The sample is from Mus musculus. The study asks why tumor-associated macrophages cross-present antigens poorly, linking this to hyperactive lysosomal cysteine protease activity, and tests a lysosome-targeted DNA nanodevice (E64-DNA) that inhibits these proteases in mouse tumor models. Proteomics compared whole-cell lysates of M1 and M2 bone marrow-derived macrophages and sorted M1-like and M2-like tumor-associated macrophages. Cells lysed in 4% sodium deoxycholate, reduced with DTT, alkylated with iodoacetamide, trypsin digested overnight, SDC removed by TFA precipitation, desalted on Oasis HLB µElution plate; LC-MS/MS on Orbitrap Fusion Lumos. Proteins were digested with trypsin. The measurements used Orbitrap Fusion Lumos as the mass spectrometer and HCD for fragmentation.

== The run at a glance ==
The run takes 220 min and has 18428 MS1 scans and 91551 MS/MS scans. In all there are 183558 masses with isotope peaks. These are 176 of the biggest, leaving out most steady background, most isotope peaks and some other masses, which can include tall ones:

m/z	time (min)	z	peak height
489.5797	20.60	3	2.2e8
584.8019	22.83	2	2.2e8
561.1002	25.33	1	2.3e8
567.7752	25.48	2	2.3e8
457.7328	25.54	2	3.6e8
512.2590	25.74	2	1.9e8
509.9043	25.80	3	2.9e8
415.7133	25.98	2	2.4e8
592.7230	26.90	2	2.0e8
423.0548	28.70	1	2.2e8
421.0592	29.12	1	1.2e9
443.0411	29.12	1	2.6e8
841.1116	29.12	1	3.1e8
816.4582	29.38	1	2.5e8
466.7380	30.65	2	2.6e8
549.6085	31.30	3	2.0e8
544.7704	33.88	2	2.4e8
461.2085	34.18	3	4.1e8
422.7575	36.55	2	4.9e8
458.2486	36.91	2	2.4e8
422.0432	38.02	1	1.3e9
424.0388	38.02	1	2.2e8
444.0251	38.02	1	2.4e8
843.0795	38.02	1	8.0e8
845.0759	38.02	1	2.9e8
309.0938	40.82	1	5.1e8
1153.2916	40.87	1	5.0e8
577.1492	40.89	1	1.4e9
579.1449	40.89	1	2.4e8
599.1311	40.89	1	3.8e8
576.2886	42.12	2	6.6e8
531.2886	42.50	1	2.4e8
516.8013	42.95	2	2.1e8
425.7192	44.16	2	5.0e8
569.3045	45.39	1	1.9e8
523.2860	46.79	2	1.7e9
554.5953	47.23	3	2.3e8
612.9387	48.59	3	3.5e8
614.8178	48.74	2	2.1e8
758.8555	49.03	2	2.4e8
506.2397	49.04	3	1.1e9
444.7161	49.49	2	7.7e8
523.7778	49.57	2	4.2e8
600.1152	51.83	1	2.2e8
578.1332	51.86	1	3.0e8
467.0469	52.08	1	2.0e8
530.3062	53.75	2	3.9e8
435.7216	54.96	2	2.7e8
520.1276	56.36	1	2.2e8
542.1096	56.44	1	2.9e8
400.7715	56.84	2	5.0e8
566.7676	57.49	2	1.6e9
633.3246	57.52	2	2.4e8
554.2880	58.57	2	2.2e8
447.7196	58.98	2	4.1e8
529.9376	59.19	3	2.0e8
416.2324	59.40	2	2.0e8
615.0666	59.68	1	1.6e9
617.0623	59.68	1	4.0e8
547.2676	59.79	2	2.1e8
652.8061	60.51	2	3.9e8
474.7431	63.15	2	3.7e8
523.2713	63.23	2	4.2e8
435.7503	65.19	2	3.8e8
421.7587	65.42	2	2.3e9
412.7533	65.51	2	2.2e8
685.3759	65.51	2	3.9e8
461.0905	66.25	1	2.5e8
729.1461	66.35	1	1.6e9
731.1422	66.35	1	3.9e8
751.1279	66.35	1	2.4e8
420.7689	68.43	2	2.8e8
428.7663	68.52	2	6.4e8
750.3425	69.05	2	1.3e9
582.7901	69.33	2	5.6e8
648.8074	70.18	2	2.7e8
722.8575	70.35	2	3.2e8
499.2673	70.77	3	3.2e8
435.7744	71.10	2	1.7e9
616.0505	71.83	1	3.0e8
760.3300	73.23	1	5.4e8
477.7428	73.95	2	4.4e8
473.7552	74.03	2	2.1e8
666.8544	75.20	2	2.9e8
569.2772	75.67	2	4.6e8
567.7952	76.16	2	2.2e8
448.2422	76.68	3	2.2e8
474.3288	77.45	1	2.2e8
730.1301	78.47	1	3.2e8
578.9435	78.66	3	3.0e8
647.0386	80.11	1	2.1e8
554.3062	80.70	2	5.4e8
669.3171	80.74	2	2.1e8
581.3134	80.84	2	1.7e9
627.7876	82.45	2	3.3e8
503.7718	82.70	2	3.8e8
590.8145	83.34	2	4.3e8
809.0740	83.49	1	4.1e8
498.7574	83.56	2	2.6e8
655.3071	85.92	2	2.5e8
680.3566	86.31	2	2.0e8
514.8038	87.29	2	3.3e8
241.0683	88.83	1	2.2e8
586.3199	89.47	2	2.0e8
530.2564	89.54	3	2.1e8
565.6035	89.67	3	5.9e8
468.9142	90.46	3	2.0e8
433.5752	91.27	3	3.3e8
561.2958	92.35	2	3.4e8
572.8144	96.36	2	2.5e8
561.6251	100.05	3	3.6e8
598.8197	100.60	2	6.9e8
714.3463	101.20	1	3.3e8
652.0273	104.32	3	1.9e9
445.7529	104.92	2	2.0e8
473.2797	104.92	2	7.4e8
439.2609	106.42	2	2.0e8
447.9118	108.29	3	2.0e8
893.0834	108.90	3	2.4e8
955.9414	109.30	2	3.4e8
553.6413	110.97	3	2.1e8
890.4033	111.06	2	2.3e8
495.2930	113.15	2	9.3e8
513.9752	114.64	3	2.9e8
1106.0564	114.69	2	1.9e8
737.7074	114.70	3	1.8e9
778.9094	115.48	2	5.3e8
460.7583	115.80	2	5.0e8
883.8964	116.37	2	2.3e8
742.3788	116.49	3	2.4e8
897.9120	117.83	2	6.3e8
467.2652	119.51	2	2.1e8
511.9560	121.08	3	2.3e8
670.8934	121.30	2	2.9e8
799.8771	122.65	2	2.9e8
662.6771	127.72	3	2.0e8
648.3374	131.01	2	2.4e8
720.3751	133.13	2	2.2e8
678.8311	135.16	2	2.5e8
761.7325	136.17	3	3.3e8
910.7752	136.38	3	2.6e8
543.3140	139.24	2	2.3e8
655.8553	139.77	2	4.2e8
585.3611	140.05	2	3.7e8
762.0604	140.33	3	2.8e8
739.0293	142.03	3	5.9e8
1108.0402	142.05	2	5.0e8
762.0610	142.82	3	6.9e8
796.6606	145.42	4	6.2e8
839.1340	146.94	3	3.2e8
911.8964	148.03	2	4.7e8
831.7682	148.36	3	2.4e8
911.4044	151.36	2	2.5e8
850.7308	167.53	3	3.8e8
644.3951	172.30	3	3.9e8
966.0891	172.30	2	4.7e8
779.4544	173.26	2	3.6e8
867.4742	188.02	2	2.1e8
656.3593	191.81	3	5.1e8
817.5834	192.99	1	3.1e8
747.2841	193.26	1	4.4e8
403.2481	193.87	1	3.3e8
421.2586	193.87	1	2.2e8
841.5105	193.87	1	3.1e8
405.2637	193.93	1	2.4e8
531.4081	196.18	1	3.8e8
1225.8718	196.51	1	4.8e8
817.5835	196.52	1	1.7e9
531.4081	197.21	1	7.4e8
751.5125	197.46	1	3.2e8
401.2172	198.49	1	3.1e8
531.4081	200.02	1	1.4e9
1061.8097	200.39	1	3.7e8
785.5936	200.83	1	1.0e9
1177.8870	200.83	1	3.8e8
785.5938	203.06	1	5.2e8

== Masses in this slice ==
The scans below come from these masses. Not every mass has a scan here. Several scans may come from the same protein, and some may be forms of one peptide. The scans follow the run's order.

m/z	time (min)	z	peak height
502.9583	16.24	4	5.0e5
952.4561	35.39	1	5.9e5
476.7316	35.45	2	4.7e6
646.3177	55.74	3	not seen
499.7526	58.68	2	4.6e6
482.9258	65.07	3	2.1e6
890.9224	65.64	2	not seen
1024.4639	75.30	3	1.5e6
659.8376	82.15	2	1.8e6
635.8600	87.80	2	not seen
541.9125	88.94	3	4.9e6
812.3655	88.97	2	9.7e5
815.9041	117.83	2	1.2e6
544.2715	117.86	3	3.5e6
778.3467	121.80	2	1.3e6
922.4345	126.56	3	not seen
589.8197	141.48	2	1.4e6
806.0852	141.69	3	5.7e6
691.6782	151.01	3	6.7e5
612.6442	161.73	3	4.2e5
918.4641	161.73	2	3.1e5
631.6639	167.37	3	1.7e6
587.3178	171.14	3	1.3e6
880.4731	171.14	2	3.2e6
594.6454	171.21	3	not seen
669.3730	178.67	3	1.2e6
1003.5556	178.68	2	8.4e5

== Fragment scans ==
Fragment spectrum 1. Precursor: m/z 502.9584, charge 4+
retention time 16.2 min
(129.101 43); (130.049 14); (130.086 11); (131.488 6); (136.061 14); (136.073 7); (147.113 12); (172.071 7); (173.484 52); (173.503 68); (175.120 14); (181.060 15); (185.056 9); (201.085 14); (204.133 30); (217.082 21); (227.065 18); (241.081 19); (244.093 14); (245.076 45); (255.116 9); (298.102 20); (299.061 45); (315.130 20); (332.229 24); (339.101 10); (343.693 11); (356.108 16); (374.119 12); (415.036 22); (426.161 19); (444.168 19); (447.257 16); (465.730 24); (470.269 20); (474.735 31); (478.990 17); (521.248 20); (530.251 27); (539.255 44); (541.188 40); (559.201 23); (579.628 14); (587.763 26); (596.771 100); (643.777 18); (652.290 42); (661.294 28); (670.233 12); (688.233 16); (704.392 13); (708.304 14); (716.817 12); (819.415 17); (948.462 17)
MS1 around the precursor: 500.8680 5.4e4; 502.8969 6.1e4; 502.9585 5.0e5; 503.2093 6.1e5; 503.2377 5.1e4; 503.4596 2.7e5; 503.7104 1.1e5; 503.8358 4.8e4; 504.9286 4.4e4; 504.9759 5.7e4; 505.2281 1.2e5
Matched peaks: 596.77 (y10^2+), 245.08 (int. ED), 539.26 (y9^2+), 129.10 (y1-18), 652.29 (y11-18^2+), 541.19 (b5-18), 474.74 (y8^2+), 204.13 (y2), 661.29 (y11^2+), 530.25 (y9-18^2+), 587.76 (y10-18^2+), 465.73 (y8-18^2+), 332.23 (y3), 559.20 (b5), 217.08 (int. ED-28), 298.10 (b3-17), 315.13 (b3), 444.17 (b4), 426.16 (b4-18), 227.07 (b2-17), 819.42 (y7), 948.46 (y8), 447.26 (y4), 356.11 (int. EDE-18), 688.23 (b6), 244.09 (b2), 201.09 (int. AE), 704.39 (y6), 374.12 (int. EDE), 716.82 (y12-18^2+), 147.11 (y1), 670.23 (b6-18), 343.69 (y6-18^2+), 130.09 (y1-17)
First choice: QDAEDEEDEEDEKDKGK
How sure: almost certain
Protein: Nuclear migration protein nudC (Nudc, O35685)

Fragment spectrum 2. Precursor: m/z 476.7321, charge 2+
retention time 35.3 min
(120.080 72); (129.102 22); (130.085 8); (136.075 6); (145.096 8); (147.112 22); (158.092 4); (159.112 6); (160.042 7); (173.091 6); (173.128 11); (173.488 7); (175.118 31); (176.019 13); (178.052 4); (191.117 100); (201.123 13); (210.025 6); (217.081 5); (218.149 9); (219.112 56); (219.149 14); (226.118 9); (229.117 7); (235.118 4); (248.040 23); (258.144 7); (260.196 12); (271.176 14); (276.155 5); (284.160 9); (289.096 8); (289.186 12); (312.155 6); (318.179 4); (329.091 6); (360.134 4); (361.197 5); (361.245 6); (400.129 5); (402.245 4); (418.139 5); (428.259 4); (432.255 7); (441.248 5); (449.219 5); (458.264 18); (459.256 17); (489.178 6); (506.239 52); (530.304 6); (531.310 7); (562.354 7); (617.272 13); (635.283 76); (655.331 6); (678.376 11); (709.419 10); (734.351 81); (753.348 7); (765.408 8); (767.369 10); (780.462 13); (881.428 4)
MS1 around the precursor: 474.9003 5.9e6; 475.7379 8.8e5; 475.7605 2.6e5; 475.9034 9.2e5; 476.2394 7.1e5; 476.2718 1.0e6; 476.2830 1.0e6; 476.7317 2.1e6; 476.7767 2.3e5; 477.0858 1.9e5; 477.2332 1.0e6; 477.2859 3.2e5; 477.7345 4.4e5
Matched peaks: 191.12 (a2), 734.35 (y7), 635.28 (y6), 120.08 (immonium F), 219.11 (b2), 506.24 (y5), 147.11 (y1), 129.10 (y1-18), 271.18 (y3-18), 617.27 (y6-18), 201.12 (y2-17), 289.19 (y3), 218.15 (y2), 130.09 (y1-17), 289.10 (int. GC[Carbamidomethyl]A), 229.12 (int. VE), 449.22 (y4), 418.14 (int. EGC[Carbamidomethyl]A), 881.43 (y8), 318.18 (b3), 360.13 (int. GC[Carbamidomethyl]AA)
First choice: AFVEGC[Carbamidomethyl]AAK
How sure: almost certain
Protein: Neutrophil cytosol factor 2 (Ncf2, O70145)

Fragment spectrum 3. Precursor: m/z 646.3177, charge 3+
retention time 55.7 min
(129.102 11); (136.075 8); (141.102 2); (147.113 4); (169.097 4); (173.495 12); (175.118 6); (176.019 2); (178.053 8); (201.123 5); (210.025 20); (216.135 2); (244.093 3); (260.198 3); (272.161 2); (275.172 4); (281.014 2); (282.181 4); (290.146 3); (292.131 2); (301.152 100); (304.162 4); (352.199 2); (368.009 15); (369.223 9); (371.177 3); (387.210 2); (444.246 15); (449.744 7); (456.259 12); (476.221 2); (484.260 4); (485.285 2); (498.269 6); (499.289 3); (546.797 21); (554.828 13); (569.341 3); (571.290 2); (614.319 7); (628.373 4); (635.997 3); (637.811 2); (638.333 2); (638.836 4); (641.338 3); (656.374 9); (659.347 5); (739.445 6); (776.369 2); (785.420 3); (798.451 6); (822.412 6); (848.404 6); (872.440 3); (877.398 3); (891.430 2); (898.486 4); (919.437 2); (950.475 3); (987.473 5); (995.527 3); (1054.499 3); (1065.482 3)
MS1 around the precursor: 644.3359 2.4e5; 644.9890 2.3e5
Matched peaks: 456.26 (y4), 369.22 (y3), 656.37 (y6), 136.08 (immonium Y), 175.12 (y1), 822.41 (b7), 659.35 (b6), 987.47 (y9), 872.44 (y8), 950.48 (b8), 1065.48 (b9), 569.34 (y5), 785.42 (y7), 641.34 (b6-18), 352.20 (y3-17), 485.29 (b4)
First choice: RLSQSSYQDSESLSPPR
How sure: almost certain
Protein: Lamina-associated polypeptide 2, isoforms alpha/zeta (Tmpo, Q61033)

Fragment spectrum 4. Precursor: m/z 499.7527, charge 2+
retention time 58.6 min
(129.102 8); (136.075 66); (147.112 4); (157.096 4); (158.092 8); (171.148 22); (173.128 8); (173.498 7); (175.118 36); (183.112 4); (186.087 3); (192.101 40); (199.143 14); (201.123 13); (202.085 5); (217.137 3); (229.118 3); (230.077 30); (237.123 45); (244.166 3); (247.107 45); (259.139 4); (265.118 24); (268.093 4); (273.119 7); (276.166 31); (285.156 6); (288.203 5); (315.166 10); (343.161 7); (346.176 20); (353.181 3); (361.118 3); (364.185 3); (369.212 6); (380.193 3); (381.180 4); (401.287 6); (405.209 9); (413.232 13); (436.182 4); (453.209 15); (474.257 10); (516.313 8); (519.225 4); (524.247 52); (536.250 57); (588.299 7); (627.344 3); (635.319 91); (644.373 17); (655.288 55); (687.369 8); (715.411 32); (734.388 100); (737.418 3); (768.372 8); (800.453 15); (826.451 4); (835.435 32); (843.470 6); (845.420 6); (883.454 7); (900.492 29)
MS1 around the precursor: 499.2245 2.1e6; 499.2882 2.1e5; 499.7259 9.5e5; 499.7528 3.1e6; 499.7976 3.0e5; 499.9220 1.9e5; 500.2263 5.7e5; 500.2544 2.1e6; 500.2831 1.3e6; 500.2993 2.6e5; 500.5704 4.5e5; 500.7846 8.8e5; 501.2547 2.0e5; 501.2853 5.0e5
Matched peaks: 734.39 (y6), 635.32 (y5), 136.08 (immonium Y), 536.25 (y4), 247.11 (b2-18), 237.12 (a2), 175.12 (y1), 835.44 (y7), 276.17 (y2), 265.12 (b2), 171.15 (int. VV-28), 346.18 (b3-18), 199.14 (int. VV), 201.12 (int. TV), 405.21 (y3), 173.13 (int. TV-28), 158.09 (y1-17), 259.14 (y2-17), 183.11 (int. TV-18), 519.23 (y4-17), 364.19 (b3)
First choice: YTVVMETR
How sure: almost certain
Protein: Neutrophil cytosol factor 2 (Ncf2, O70145)
Probably co-isolated: GGDLMAYDR (2+), giving 230.08 (b3), 343.16 (b4), 453.21 (y3), 524.25 (y4), 655.29 (y5), 768.37 (y6)

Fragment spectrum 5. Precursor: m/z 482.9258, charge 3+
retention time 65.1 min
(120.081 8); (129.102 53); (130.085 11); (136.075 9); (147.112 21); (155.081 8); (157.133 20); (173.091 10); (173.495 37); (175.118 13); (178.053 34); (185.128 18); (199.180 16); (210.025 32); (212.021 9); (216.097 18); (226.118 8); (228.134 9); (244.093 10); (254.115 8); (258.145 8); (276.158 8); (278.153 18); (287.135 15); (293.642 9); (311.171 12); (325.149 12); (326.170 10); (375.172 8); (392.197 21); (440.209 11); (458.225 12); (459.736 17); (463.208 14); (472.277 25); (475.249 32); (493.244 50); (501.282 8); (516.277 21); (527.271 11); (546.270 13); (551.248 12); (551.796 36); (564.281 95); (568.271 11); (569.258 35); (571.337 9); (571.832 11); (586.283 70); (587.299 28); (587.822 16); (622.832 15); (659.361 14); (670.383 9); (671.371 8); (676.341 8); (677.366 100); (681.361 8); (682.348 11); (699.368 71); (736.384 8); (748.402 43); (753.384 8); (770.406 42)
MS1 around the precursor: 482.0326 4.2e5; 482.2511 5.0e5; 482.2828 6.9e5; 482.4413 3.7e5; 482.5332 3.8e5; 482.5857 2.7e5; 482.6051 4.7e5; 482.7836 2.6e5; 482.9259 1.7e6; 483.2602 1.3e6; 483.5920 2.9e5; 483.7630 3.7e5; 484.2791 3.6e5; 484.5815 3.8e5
Matched peaks: 677.37 (y6), 564.28 (y5), 699.37 (b6), 586.28 (b5), 129.10 (y1-18), 493.24 (y4), 748.40 (y7), 770.41 (b7), 569.26 (b5-17), 147.11 (y1), 392.20 (y3), 157.13 (int. LA-28), 278.15 (y2), 185.13 (int. LA), 216.10 (int. TN), 287.14 (int. ATN), 659.36 (y6-18), 546.27 (y5-18), 311.17 (b3-18), 458.23 (b4), 130.09 (y1-17), 568.27 (b5-18), 682.35 (b6-17), 173.09 (int. AT), 293.64 (b5^2+), 753.38 (b7-17), 155.08 (int. AT-18), 375.17 (y3-17), 681.36 (b6-18), 671.37 (a6)
First choice: KAEEQLALATNMK
How sure: almost certain
Protein: Neutrophil cytosol factor 2 (Ncf2, O70145)

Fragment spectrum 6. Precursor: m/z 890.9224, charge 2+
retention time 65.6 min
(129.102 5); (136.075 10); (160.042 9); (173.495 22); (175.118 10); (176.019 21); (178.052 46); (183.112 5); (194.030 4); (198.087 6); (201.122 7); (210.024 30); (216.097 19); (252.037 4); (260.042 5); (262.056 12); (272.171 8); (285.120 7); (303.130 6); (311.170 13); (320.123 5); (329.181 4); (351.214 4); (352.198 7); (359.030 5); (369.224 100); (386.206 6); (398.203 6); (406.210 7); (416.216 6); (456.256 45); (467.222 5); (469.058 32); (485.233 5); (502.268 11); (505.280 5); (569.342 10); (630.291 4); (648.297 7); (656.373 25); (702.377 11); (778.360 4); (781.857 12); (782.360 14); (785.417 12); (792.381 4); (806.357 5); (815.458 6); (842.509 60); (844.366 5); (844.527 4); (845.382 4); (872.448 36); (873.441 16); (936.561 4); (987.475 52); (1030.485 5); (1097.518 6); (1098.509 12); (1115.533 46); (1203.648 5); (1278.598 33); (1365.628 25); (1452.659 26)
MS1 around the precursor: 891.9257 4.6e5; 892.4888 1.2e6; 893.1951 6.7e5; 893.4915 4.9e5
Against scan 3, the neutral mass is about 156.10 Da lighter. Shared peaks include scan 3's y1, y3, y4, y5, y6, y7, y8 and y9. Moved by the same mass: scan 3's b4 to 329.18 (b3 here).
Matched peaks: 369.22 (y3), 987.48 (y9), 1115.53 (y10), 456.26 (y4), 872.45 (y8), 1278.60 (y11), 1452.66 (y13), 656.37 (y6), 1365.63 (y12), 216.10 (int. SQ), 782.36 (y14-18^2+ iso1), 311.17 (b3-18), 781.86 (y14-18^2+), 785.42 (y7), 1098.51 (y10-17), 175.12 (y1), 569.34 (y5), 136.08 (immonium Y), 272.17 (y2), 648.30 (b6-18), 352.20 (y3-17), 285.12 (int. SQS-18), 201.12 (b2), 416.22 (b4), 198.09 (int. SQ-18), 303.13 (int. SQS), 1097.52 (y10-18), 398.20 (b4-18), 485.23 (b5-18), 183.11 (b2-18), 351.21 (y3-18), 329.18 (b3)
First choice: LSQSSYQDSESLSPPR
How sure: almost certain
Protein: Lamina-associated polypeptide 2, isoforms alpha/zeta (Tmpo, Q61033)

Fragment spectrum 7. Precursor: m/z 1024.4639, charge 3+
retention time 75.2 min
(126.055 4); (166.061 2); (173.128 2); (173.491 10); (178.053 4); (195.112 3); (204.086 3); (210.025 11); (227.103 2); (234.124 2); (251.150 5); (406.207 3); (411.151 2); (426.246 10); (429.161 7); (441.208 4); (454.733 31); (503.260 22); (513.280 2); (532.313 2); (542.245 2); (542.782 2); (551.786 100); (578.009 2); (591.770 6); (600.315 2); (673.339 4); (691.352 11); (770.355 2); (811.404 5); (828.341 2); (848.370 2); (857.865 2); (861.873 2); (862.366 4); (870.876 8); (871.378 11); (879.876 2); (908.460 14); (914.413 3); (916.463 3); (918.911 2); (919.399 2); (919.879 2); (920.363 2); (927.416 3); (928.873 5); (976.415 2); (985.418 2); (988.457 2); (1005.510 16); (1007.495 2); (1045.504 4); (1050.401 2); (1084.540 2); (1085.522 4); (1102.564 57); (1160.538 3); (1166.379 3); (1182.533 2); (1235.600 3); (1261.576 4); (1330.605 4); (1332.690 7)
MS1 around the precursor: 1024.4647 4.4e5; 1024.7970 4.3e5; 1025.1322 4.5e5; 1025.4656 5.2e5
Matched peaks: 551.79 (y11^2+), 1102.56 (y11), 454.73 (y9^2+), 503.26 (y10^2+), 1005.51 (y10), 908.46 (y9), 691.35 (b6), 426.25 (y4), 429.16 (int. PESD), 251.15 (b2), 811.40 (y8), 928.87 (b16^2+), 1330.61 (b12-98), 441.21 (int. PQSQ), 673.34 (b6-18), 1045.50 (b9), 1261.58 (b11), 406.21 (y8^2+), 195.11 (int. PP), 916.46 (b8), 1160.54 (b10), 542.25 (int. PESDI), 976.42 (b17-18^2+), 985.42 (b17^2+), 513.28 (y5), 227.10 (int. PE), 600.32 (y6), 879.88 (b16-98^2+), 542.78 (y11-18^2+), 920.36 (b16-17^2+)
First choice: IHPQSQPQEDTS[Phospho]PESDIPPPPNSSPPGR
How sure: more likely than not
Other contenders: IHPQSQPQEDTSPES[Phospho]DIPPPPNSSPPGR [less likely]
Positional isomers that this scan does not fully resolve.
Protein: Neutrophil cytosol factor 2 (Ncf2, O70145)

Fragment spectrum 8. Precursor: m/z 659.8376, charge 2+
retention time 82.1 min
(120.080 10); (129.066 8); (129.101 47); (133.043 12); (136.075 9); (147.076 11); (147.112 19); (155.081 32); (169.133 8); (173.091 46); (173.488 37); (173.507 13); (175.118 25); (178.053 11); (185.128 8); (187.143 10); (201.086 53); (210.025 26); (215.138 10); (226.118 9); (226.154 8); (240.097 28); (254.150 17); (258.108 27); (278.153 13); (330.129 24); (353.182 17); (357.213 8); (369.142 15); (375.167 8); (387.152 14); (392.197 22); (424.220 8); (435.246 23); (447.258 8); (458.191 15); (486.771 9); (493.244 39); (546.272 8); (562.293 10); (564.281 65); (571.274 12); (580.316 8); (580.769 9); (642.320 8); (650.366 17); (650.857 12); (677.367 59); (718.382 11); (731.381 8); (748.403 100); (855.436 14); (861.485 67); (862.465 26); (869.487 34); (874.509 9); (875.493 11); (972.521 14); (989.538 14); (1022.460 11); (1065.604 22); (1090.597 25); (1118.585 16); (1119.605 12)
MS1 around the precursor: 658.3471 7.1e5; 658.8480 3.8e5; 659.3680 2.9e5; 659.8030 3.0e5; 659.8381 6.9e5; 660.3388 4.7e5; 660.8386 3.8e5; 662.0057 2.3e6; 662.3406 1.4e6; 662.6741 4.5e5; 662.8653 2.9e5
Relative to scan 5, the neutral mass is about 128.09 Da lighter. Shared peaks include that scan's y1, y2, y3, y4, y5, y6 and y7. Shifted by that mass: scan 5's b4 to 330.13 (b3 here), b5 to 458.19 (b4 here), b6 to 571.27 (b5 here).
Matched peaks: 748.40 (y7), 861.49 (y8), 564.28 (y5), 677.37 (y6), 201.09 (b2), 129.10 (y1-18), 173.09 (a2), 493.24 (y4), 240.10 (int. EQ-18), 258.11 (int. EQ), 330.13 (b3), 392.20 (y3), 147.11 (y1), 1118.59 (y10), 369.14 (int. EEQ-18), 458.19 (b4), 387.15 (int. EEQ), 989.54 (y9), 972.52 (y9-17), 278.15 (y2), 571.27 (b5), 486.77 (y9-17^2+), 375.17 (y3-17), 357.21 (int. ALAT), 546.27 (y5-18), 185.13 (int. LA), 731.38 (y7-17)
First choice: AEEQLALATNMK
How sure: almost certain
Protein: Neutrophil cytosol factor 2 (Ncf2, O70145)

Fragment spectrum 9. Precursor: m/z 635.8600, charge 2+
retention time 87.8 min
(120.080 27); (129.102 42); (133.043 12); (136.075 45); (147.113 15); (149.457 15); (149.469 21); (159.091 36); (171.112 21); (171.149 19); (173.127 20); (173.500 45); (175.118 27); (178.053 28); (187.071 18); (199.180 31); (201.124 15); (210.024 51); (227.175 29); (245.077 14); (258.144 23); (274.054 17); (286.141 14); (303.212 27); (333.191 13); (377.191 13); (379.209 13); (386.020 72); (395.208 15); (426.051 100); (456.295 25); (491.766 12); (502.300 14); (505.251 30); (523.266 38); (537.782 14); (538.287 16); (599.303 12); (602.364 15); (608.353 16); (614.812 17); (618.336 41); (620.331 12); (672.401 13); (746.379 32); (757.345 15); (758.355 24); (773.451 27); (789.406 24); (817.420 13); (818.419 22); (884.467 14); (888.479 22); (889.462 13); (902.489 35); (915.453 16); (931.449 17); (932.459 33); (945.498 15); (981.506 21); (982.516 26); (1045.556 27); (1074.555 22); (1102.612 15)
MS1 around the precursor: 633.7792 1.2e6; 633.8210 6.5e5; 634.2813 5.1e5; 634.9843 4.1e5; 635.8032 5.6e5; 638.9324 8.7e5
Matched peaks: 746.38 (y7), 199.18 (a2), 227.18 (b2), 175.12 (y1), 931.45 (y9), 817.42 (y8)
First choice: ILLNAGAEINSR
How sure: more likely than not
Protein: Ankyrin repeat domain-containing protein 17 (Ankrd17, Q99NH0), if the peptide is right

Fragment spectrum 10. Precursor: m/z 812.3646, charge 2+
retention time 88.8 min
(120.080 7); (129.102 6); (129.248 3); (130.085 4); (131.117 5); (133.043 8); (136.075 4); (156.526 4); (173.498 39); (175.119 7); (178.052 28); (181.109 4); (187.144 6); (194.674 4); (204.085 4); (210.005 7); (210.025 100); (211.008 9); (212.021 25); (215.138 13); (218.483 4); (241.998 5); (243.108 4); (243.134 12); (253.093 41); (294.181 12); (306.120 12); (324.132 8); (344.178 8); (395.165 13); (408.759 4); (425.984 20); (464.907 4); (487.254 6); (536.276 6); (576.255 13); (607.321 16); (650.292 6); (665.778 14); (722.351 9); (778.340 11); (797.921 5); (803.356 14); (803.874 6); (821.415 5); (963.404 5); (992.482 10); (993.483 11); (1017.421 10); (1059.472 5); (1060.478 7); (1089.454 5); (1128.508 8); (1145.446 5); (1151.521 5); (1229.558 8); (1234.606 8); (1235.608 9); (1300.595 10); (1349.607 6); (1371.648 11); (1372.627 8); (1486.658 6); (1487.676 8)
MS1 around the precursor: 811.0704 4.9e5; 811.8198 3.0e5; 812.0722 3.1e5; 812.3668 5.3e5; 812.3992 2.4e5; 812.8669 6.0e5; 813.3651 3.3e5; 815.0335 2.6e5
Matched peaks: 253.09 (b2), 607.32 (y6), 803.36 (prec-18^2+), 665.78 (b13^2+), 395.17 (b4), 294.18 (y2), 306.12 (b3-18), 1371.65 (y13), 1017.42 (b9), 1300.60 (y12), 722.35 (y7), 1229.56 (y11), 133.04 (immonium C(cam)), 324.13 (b3), 1128.51 (y10), 120.08 (immonium F), 1486.66 (y14), 536.28 (y5), 129.10 (y1-18), 821.42 (y8), 1145.45 (b11), 243.11 (int. AGN), 130.09 (y1-17)
First choice: HDAATC[Carbamidomethyl]FVDAGNAFK
How sure: almost certain
Protein: Alpha-soluble NSF attachment protein (Napa, Q9DB05)

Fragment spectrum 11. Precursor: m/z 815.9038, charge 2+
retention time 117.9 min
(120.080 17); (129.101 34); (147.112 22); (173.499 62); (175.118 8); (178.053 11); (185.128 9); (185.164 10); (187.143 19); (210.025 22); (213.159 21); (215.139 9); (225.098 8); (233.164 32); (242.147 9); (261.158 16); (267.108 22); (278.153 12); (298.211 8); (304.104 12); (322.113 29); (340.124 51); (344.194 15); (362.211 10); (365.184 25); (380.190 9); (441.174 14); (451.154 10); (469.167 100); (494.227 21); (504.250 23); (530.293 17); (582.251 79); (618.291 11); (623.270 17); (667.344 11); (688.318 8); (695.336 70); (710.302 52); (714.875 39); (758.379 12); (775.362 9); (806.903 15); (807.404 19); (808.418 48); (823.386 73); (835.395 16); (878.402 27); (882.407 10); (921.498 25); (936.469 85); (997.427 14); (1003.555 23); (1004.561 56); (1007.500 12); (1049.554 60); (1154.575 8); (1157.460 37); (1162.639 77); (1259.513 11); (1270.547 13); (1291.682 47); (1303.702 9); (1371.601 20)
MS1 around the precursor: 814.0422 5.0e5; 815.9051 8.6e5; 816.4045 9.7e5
Matched peaks: 469.17 (b4), 936.47 (y8), 582.25 (b5), 1162.64 (y10), 823.39 (y7), 695.34 (b6), 1049.55 (y9), 710.30 (y6), 340.12 (b3), 808.42 (b7), 1291.68 (y11), 714.88 (y12^2+), 129.10 (y1-18), 322.11 (b3-18), 921.50 (b8), 365.18 (y3), 147.11 (y1), 267.11 (int. HE), 494.23 (y4), 807.40 (prec-18^2+ iso1), 623.27 (y5), 806.90 (prec-18^2+), 441.17 (a4), 278.15 (y2), 667.34 (a6), 451.15 (b4-18), 380.19 (int. HEL), 225.10 (int. SH)
First choice: DSHELLLLSEESMK
How sure: almost certain
Protein: Neutrophil cytosol factor 2 (Ncf2, O70145)

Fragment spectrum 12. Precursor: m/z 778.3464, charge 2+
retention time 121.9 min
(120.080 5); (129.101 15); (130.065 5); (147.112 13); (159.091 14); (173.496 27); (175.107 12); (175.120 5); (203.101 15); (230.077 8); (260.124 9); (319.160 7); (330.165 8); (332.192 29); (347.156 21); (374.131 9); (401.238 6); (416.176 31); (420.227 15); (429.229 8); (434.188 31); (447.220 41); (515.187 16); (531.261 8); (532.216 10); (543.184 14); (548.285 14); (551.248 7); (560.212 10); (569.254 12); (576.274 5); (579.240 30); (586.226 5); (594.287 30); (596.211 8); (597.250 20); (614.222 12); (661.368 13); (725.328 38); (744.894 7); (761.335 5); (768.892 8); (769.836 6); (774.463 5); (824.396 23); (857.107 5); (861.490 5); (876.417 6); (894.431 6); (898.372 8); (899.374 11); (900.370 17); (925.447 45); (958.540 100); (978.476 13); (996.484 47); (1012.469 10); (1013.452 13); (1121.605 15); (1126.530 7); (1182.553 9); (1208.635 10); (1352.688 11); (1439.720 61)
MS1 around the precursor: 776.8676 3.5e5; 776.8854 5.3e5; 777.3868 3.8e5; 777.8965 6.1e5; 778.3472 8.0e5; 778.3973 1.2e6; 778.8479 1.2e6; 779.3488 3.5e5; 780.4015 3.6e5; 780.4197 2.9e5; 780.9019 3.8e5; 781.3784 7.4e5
Matched peaks: 996.48 (y9), 925.45 (y8), 447.22 (y4), 725.33 (y6), 594.29 (y5), 332.19 (y3), 824.40 (y7), 129.10 (y1-18), 543.18 (b5-17), 159.09 (immonium W), 147.11 (y1), 978.48 (y9-18), 614.22 (b6-17), 532.22 (a5), 560.21 (b5), 1182.55 (y10), 374.13 (b4), 769.84 (prec-17^2+), 120.08 (immonium F)
First choice: GSDNWATVMFN[Deamidated]GQK
How sure: almost certain
Protein: Neutrophil cytosol factor 2 (Ncf2, O70145)

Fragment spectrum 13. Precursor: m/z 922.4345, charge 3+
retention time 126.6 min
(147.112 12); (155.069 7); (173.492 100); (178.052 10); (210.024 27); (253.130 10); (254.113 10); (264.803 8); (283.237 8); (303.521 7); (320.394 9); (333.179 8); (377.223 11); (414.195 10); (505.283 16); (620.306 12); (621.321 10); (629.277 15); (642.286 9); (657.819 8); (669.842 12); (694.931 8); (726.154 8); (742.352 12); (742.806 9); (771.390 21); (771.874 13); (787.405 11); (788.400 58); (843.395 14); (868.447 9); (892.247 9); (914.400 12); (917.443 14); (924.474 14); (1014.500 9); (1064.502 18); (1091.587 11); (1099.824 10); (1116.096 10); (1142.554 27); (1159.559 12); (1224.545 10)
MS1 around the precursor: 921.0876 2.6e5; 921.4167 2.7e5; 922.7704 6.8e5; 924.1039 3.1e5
Matched peaks: 788.40 (y7), 1142.55 (b10), 771.39 (b14^2+), 1064.50 (y9), 505.28 (y4), 629.28 (b5), 924.47 (b8-18), 843.40 (b7), 917.44 (y8), 669.84 (b12-18^2+), 620.31 (y5), 742.35 (b6), 147.11 (y1), 377.22 (y3), 1224.55 (y10)
First choice: AYHEQLTVAEITNAC[Carbamidomethyl]FEPAN[Deamidated]QMVK
How sure: almost certain
Protein: Tubulin alpha-1C chain (Tuba1c, P68373)

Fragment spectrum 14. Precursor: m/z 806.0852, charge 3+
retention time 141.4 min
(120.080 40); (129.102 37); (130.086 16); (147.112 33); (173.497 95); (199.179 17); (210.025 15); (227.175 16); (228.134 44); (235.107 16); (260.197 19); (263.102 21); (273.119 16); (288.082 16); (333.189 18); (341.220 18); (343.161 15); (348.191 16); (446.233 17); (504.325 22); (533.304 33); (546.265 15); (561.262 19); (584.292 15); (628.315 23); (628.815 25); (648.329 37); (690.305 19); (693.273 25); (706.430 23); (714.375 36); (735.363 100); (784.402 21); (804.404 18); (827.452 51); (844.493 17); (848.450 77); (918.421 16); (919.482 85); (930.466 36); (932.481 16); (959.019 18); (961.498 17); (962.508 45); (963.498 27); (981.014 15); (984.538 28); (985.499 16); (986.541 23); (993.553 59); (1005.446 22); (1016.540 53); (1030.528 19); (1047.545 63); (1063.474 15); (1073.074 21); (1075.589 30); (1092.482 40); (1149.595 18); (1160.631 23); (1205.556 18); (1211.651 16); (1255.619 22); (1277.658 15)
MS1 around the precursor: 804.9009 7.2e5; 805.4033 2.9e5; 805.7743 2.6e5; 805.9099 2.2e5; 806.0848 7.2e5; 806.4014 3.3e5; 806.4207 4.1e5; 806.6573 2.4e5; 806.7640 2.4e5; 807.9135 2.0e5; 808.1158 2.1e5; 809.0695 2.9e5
Matched peaks: 919.48 (b16-18^2+), 1092.48 (y10), 1005.45 (y9), 561.26 (y5), 690.31 (y6), 1205.56 (y11), 446.23 (y4), 918.42 (y8), 985.50 (b8)
First choice: LKQQQLDMLILSSDLEDSSPR
How sure: highly likely
Protein: Caspase recruitment domain-containing protein 9 (Card9, A2AIV8)
Probably co-isolated: KVEEEVINDQALQALSDSLGTR (3+), giving 333.19 (y3), 533.30 (y5), 648.33 (y6), 735.36 (y7), 827.45 (b7), 848.45 (y8), 1047.55 (y10), 1160.63 (y11), 1255.62 (b11)

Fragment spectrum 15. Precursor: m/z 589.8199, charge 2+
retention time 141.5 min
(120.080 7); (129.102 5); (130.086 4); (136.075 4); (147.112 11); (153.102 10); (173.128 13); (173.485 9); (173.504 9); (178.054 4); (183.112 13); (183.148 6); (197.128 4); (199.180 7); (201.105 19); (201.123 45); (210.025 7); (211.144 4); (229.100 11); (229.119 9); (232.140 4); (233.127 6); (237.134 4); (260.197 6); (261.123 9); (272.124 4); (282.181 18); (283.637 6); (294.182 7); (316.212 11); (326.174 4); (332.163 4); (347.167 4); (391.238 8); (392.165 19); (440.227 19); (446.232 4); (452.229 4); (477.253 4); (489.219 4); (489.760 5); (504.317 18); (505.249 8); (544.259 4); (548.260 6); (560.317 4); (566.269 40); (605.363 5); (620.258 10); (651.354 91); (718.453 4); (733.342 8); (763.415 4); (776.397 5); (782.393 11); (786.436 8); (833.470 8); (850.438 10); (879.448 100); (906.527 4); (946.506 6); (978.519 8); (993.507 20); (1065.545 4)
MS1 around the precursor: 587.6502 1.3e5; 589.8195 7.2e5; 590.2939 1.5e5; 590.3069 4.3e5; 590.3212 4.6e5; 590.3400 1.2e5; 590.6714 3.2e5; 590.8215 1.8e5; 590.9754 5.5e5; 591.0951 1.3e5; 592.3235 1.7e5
Matched peaks: 879.45 (y7), 651.35 (y5), 201.12 (b2), 440.23 (y7^2+), 201.11 (int. PM-28), 392.17 (int. MPY), 282.18 (b3-18), 173.13 (a2), 183.11 (b2-18), 229.10 (int. PM), 782.39 (y6), 147.11 (y1), 620.26 (int. PMPYM), 261.12 (int. PY), 505.25 (int. PYML), 391.24 (y3), 733.34 (int. PMPYML), 978.52 (y8), 260.20 (y2), 233.13 (int. PY-28), 489.76 (y8^2+), 129.10 (y1-18), 1065.55 (y9), 489.22 (int. PMPY), 197.13 (int. VP), 136.08 (immonium Y), 130.09 (y1-17)
First choice: LSVPMPYMLK
How sure: almost certain
Protein: Neutrophil cytosol factor 2 (Ncf2, O70145)
Probably co-isolated: HVNTNPLC[Carbamidomethyl]DLTPIFK (3+), giving 237.13 (b2), 294.18 (y2), 452.23 (b4), 504.32 (y4), 566.27 (b5), 605.36 (y5), 718.45 (y6), 993.51 (y8)

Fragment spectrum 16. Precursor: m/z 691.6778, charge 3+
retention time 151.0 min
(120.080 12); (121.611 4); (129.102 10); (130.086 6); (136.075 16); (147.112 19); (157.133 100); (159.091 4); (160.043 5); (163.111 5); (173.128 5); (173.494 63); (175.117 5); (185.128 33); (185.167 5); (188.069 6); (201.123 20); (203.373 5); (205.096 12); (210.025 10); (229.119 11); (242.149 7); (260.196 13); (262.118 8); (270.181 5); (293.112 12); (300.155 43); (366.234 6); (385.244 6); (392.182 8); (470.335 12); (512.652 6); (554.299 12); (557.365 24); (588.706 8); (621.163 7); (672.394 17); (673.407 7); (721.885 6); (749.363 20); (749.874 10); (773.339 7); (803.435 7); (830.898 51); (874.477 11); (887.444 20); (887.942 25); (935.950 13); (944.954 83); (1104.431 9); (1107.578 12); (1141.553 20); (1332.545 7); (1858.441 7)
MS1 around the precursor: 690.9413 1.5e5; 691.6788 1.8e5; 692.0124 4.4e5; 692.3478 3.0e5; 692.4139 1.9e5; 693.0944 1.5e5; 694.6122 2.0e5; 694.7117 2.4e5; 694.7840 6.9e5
Matched peaks: 157.13 (a2), 944.95 (y17^2+), 830.90 (y15^2+), 300.16 (b3), 185.13 (b2), 887.94 (y16^2+ iso1), 557.37 (y5), 887.44 (y16^2+), 749.36 (y14^2+), 201.12 (int. ID-28), 147.11 (y1), 672.39 (y6), 136.08 (immonium Y), 935.95 (y17-18^2+), 260.20 (y2), 470.34 (y4), 229.12 (int. ID), 874.48 (y8), 129.10 (y1-18), 392.18 (int. DIY), 803.44 (y7), 130.09 (y1-17), 270.18 (y5-18^2+)
First choice: AIDIYEQVGTSAMDSPLLK, carrying a sodium ion in place of a proton (+21.982 Da) at an undetermined site
How sure: highly likely
Protein: Alpha-soluble NSF attachment protein (Napa, Q9DB05)

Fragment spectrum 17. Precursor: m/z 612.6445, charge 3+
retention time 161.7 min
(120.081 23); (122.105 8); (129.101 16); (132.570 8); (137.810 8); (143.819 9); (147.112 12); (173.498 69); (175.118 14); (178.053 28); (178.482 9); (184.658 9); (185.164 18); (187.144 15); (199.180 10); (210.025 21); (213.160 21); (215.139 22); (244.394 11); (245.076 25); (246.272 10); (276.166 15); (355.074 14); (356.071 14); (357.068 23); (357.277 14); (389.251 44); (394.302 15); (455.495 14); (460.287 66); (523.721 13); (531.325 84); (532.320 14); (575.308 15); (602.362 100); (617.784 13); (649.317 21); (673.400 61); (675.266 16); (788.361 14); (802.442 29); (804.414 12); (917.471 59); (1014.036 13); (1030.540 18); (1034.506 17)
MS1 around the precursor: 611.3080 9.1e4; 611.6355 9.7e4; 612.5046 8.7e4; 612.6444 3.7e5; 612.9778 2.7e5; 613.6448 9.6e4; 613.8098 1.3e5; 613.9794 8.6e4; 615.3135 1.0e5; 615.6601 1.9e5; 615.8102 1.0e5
Matched peaks: 602.36 (y6), 531.33 (y5), 460.29 (y4), 673.40 (y7), 917.47 (y9), 389.25 (y3), 802.44 (y8), 245.08 (int. DE), 215.14 (b2), 276.17 (y2), 187.14 (a2), 575.31 (b6), 175.12 (y1), 788.36 (b8-18)
First choice: LTSSVSC[Carbamidomethyl]ALDEAAAALTR
How sure: almost certain
Protein: Ankyrin repeat domain-containing protein 17 (Ankrd17, Q99NH0)

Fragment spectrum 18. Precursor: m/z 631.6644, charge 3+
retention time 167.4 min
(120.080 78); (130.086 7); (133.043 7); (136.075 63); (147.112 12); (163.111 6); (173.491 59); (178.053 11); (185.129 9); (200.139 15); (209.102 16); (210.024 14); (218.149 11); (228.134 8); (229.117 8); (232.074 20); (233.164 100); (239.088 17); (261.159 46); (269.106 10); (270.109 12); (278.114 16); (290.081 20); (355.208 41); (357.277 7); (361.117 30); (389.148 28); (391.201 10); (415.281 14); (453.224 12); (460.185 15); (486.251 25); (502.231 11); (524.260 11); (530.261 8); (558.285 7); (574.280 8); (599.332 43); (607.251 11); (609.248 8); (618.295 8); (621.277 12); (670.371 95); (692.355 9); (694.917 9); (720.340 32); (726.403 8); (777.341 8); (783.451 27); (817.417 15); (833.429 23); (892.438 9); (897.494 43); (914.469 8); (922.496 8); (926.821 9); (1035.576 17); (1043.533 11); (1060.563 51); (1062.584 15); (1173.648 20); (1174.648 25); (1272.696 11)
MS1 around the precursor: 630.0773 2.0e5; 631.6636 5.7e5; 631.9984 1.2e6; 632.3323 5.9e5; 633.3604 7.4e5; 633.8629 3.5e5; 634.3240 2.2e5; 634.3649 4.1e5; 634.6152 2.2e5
Matched peaks: 233.16 (a2), 670.37 (y6), 120.08 (immonium F), 136.08 (immonium Y), 1060.56 (y9), 261.16 (b2), 599.33 (y5), 897.49 (y8), 355.21 (y3), 720.34 (b6), 361.12 (int. AC[Carbamidomethyl]E), 389.15 (int. C[Carbamidomethyl]EV), 783.45 (y7), 486.25 (y4), 1174.65 (y10 iso1), 833.43 (b7), 290.08 (int. C[Carbamidomethyl]E), 1173.65 (y10), 232.07 (int. AC[Carbamidomethyl]), 278.11 (int. YN), 209.10 (int. HA), 460.19 (int. AC[Carbamidomethyl]EV), 200.14 (y2-18), 147.11 (y1), 453.22 (int. ALMH), 621.28 (b5), 502.23 (int. C[Carbamidomethyl]EVL), 1043.53 (y9-17), 218.15 (y2), 1272.70 (y11), 269.11 (int. MH), 185.13 (int. IA), 228.13 (int. NI), 229.12 (int. EV), 133.04 (immonium C(cam)), 130.09 (y1-17)
First choice: LFAC[Carbamidomethyl]EVLYNIALMHAK
How sure: almost certain
Protein: Neutrophil cytosol factor 2 (Ncf2, O70145)

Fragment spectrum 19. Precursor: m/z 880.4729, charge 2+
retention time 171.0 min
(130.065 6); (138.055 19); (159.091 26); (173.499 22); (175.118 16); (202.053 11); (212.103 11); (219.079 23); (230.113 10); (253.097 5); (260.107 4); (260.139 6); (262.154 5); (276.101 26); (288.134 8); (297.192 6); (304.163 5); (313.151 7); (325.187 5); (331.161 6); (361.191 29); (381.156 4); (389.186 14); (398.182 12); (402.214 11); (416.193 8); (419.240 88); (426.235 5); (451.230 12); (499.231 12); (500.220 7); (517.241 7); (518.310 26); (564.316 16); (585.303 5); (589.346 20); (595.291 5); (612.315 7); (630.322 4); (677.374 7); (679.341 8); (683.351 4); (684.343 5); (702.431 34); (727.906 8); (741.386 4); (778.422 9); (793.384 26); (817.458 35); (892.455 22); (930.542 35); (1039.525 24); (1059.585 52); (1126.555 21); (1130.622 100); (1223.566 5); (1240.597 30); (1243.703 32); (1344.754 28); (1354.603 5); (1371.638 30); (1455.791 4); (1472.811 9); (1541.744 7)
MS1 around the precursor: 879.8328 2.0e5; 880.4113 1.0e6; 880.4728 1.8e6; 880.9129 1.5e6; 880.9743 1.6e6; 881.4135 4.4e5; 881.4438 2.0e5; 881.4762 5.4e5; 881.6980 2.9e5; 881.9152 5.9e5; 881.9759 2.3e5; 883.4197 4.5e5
Matched peaks: 1130.62 (y10), 419.24 (y3), 1059.59 (y9), 817.46 (y7), 930.54 (y8), 702.43 (y6), 1243.70 (y11), 1344.75 (y12), 518.31 (y4), 159.09 (immonium W), 589.35 (y5), 175.12 (y1), 499.23 (b4-18), 398.18 (b3-18), 212.10 (int. TQ-18), 402.21 (y3-17), 230.11 (int. TQ), 1472.81 (y13), 778.42 (y14-18^2+), 288.13 (b2), 416.19 (b3), 727.91 (y13-18^2+), 612.32 (b5-18), 500.22 (b4-17), 313.15 (int. TQT-18), 517.24 (b4), 260.14 (a2), 331.16 (int. TQT), 1455.79 (y13-17), 630.32 (b5), 683.35 (b6-18)
First choice: WTQTLAELDLAVPFR
How sure: almost certain
Protein: Nuclear migration protein nudC (Nudc, O35685)

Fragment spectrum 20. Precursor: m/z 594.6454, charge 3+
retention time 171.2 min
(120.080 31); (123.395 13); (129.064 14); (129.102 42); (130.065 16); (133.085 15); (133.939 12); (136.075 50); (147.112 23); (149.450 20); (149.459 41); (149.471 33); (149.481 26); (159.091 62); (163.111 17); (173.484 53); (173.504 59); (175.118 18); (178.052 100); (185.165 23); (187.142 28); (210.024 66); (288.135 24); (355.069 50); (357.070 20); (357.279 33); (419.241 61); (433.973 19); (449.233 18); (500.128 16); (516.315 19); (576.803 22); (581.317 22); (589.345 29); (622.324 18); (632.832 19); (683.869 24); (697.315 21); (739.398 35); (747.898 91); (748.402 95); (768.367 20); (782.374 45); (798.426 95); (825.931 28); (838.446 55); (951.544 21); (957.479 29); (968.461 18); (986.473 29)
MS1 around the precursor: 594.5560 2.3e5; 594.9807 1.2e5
Compared with scan 19, the neutral mass is about 21.98 Da heavier. Recurring here: that scan's b2, y1, y3 and y5.
Matched peaks: 748.40 (y13^2+ iso1), 798.43 (y14^2+), 747.90 (y13^2+), 159.09 (immonium W), 419.24 (y3), 120.08 (immonium F), 589.35 (y5), 683.87 (y12^2+), 288.14 (b2), 576.80 (y10^2+), 449.23 (int. LAE[Cation:Na]L), 175.12 (y1)
First choice: WTQTLAELDLAVPFR with a sodium ion in place of a proton (+21.982 Da); the site is not settled
How sure: highly likely
Protein: Nuclear migration protein nudC (Nudc, O35685)

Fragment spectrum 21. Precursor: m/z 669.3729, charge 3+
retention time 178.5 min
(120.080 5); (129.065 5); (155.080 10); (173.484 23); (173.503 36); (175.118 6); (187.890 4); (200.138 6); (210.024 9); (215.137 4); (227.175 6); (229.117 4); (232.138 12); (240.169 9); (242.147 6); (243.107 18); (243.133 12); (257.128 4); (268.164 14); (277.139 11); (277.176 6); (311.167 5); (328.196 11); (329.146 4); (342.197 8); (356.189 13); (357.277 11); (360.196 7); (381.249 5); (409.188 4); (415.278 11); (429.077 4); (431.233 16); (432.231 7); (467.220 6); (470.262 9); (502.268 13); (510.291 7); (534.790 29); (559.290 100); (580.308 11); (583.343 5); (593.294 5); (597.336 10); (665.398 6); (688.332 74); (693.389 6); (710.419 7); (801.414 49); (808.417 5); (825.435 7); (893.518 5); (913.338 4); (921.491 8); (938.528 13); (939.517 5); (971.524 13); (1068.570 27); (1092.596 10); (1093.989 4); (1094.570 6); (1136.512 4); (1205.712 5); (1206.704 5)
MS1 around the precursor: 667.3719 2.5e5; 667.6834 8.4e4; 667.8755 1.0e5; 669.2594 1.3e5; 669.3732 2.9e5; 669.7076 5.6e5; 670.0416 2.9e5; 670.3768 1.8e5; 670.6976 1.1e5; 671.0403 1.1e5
Matched peaks: 559.29 (y6), 688.33 (y7), 801.41 (y8), 534.79 (y11^2+), 1068.57 (y11), 243.11 (b3), 431.23 (y4), 268.16 (int. LPG), 356.19 (b4), 938.53 (b9), 502.27 (y5), 971.52 (y10), 232.14 (y2), 243.13 (int. IE), 328.20 (a4), 580.31 (b6-17), 1092.60 (b11), 155.08 (int. PG), 597.34 (b6), 342.20 (int. LLD), 921.49 (b9-17), 510.29 (int. PGIIE), 825.44 (b8), 710.42 (b7), 360.20 (y3), 467.22 (b5-17), 175.12 (y1), 242.15 (int. IQ), 227.18 (int. LL), 693.39 (b7-17), 381.25 (int. LPGI), 939.52 (y18^2+), 808.42 (b8-17), 129.07 (b2), 329.15 (int. EGAA), 229.12 (int. LD), 215.14 (int. IE-28)
First choice: GANIQLLDLPGIIEGAAQGR
How sure: almost certain
Protein: Developmentally-regulated GTP-binding protein 2 (Drg2, Q9QXB9)

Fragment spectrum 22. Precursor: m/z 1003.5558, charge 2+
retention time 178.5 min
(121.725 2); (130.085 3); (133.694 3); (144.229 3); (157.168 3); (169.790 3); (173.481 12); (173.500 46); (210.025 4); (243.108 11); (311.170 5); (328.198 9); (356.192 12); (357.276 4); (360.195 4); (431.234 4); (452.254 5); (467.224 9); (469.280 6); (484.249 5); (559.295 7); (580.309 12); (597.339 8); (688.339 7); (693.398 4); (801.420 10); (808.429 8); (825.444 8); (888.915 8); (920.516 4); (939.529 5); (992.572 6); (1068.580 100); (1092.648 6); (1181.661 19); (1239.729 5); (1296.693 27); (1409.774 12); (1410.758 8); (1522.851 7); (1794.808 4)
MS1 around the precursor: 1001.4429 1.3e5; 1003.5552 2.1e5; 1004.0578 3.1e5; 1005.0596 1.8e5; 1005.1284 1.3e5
Same neutral mass as scan 21, at another charge and at about the same time. Shared peaks include that scan's b8, y3, y4, y6, y7, y8, y11 and y18^2+.
Matched peaks: 1068.58 (y11), 1296.69 (y13), 1181.66 (y12), 580.31 (b6-17), 1409.77 (y14), 356.19 (b4), 243.11 (b3), 801.42 (y8), 328.20 (a4), 467.22 (b5-17), 597.34 (b6), 808.43 (b8-17), 825.44 (b8), 1522.85 (y15), 559.30 (y6), 688.34 (y7), 469.28 (int. NIQL), 939.53 (y18^2+), 484.25 (b5), 920.52 (b9-18), 431.23 (y4), 693.40 (b7-17), 360.20 (y3)
First choice: GANIQLLDLPGIIEGAAQGR
How sure: almost certain
Protein: Developmentally-regulated GTP-binding protein 2 (Drg2, Q9QXB9)

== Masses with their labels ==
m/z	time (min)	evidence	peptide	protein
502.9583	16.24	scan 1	QDAEDEEDEEDEKDKGK	Nudc
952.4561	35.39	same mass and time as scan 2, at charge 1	AFVEGC[Carbamidomethyl]AAK	Ncf2
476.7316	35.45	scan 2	AFVEGC[Carbamidomethyl]AAK	Ncf2
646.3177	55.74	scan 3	RLSQSSYQDSESLSPPR	Tmpo
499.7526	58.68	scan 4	YTVVMETR	Ncf2
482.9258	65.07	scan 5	KAEEQLALATNMK	Ncf2
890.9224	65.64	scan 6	LSQSSYQDSESLSPPR	Tmpo
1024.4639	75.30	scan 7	IHPQSQPQEDTS[Phospho]PESDIPPPPNSSPPGR (site uncertain)	Ncf2
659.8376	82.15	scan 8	AEEQLALATNMK	Ncf2
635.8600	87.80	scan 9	ILLNAGAEINSR (uncertain)	Ankrd17, if the peptide is right
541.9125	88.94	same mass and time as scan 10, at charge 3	HDAATC[Carbamidomethyl]FVDAGNAFK	Napa
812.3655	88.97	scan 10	HDAATC[Carbamidomethyl]FVDAGNAFK	Napa
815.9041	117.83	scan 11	DSHELLLLSEESMK	Ncf2
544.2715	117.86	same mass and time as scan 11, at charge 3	DSHELLLLSEESMK	Ncf2
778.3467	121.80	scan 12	GSDNWATVMFN[Deamidated]GQK	Ncf2
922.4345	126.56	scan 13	AYHEQLTVAEITNAC[Carbamidomethyl]FEPAN[Deamidated]QMVK	Tuba1c
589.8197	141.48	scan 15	LSVPMPYMLK	Ncf2
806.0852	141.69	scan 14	LKQQQLDMLILSSDLEDSSPR	Card9
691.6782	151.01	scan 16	AIDIYEQVGTSAMDSPLLK + a sodium ion in place of a proton (+21.982 Da) (site open)	Napa
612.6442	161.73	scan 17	LTSSVSC[Carbamidomethyl]ALDEAAAALTR	Ankrd17
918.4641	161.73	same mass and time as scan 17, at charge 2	LTSSVSC[Carbamidomethyl]ALDEAAAALTR	Ankrd17
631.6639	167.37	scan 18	LFAC[Carbamidomethyl]EVLYNIALMHAK	Ncf2
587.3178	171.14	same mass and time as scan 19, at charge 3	WTQTLAELDLAVPFR	Nudc
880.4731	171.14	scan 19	WTQTLAELDLAVPFR	Nudc
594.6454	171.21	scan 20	WTQTLAELDLAVPFR + a sodium ion in place of a proton (+21.982 Da) (site open)	Nudc
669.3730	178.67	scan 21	GANIQLLDLPGIIEGAAQGR	Drg2
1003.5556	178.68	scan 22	GANIQLLDLPGIIEGAAQGR	Drg2

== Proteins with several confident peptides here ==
- Scans 1, 19 and 20: 2 peptides of Nuclear migration protein nudC (Nudc, O35685). These scans cover residues 143-159 and 175-189 of its 332 residues.
- Scans 2, 4, 5, 7, 8, 11, 12, 15 and 18: 9 peptides of Neutrophil cytosol factor 2 (Ncf2, O70145). These scans cover residues 118-133, 139-151, 273-286, 301-328, 345-354, 359-366, 397-410 and 508-516 of its 525 residues.
- Scans 3 and 6: 2 peptides of Lamina-associated polypeptide 2, isoforms alpha/zeta (Tmpo, Q61033). These scans cover residues 409-425 of its 693 residues.
- Scans 10 and 16: 2 peptides of Alpha-soluble NSF attachment protein (Napa, Q9DB05). These scans cover residues 79-93 and 181-199 of its 295 residues.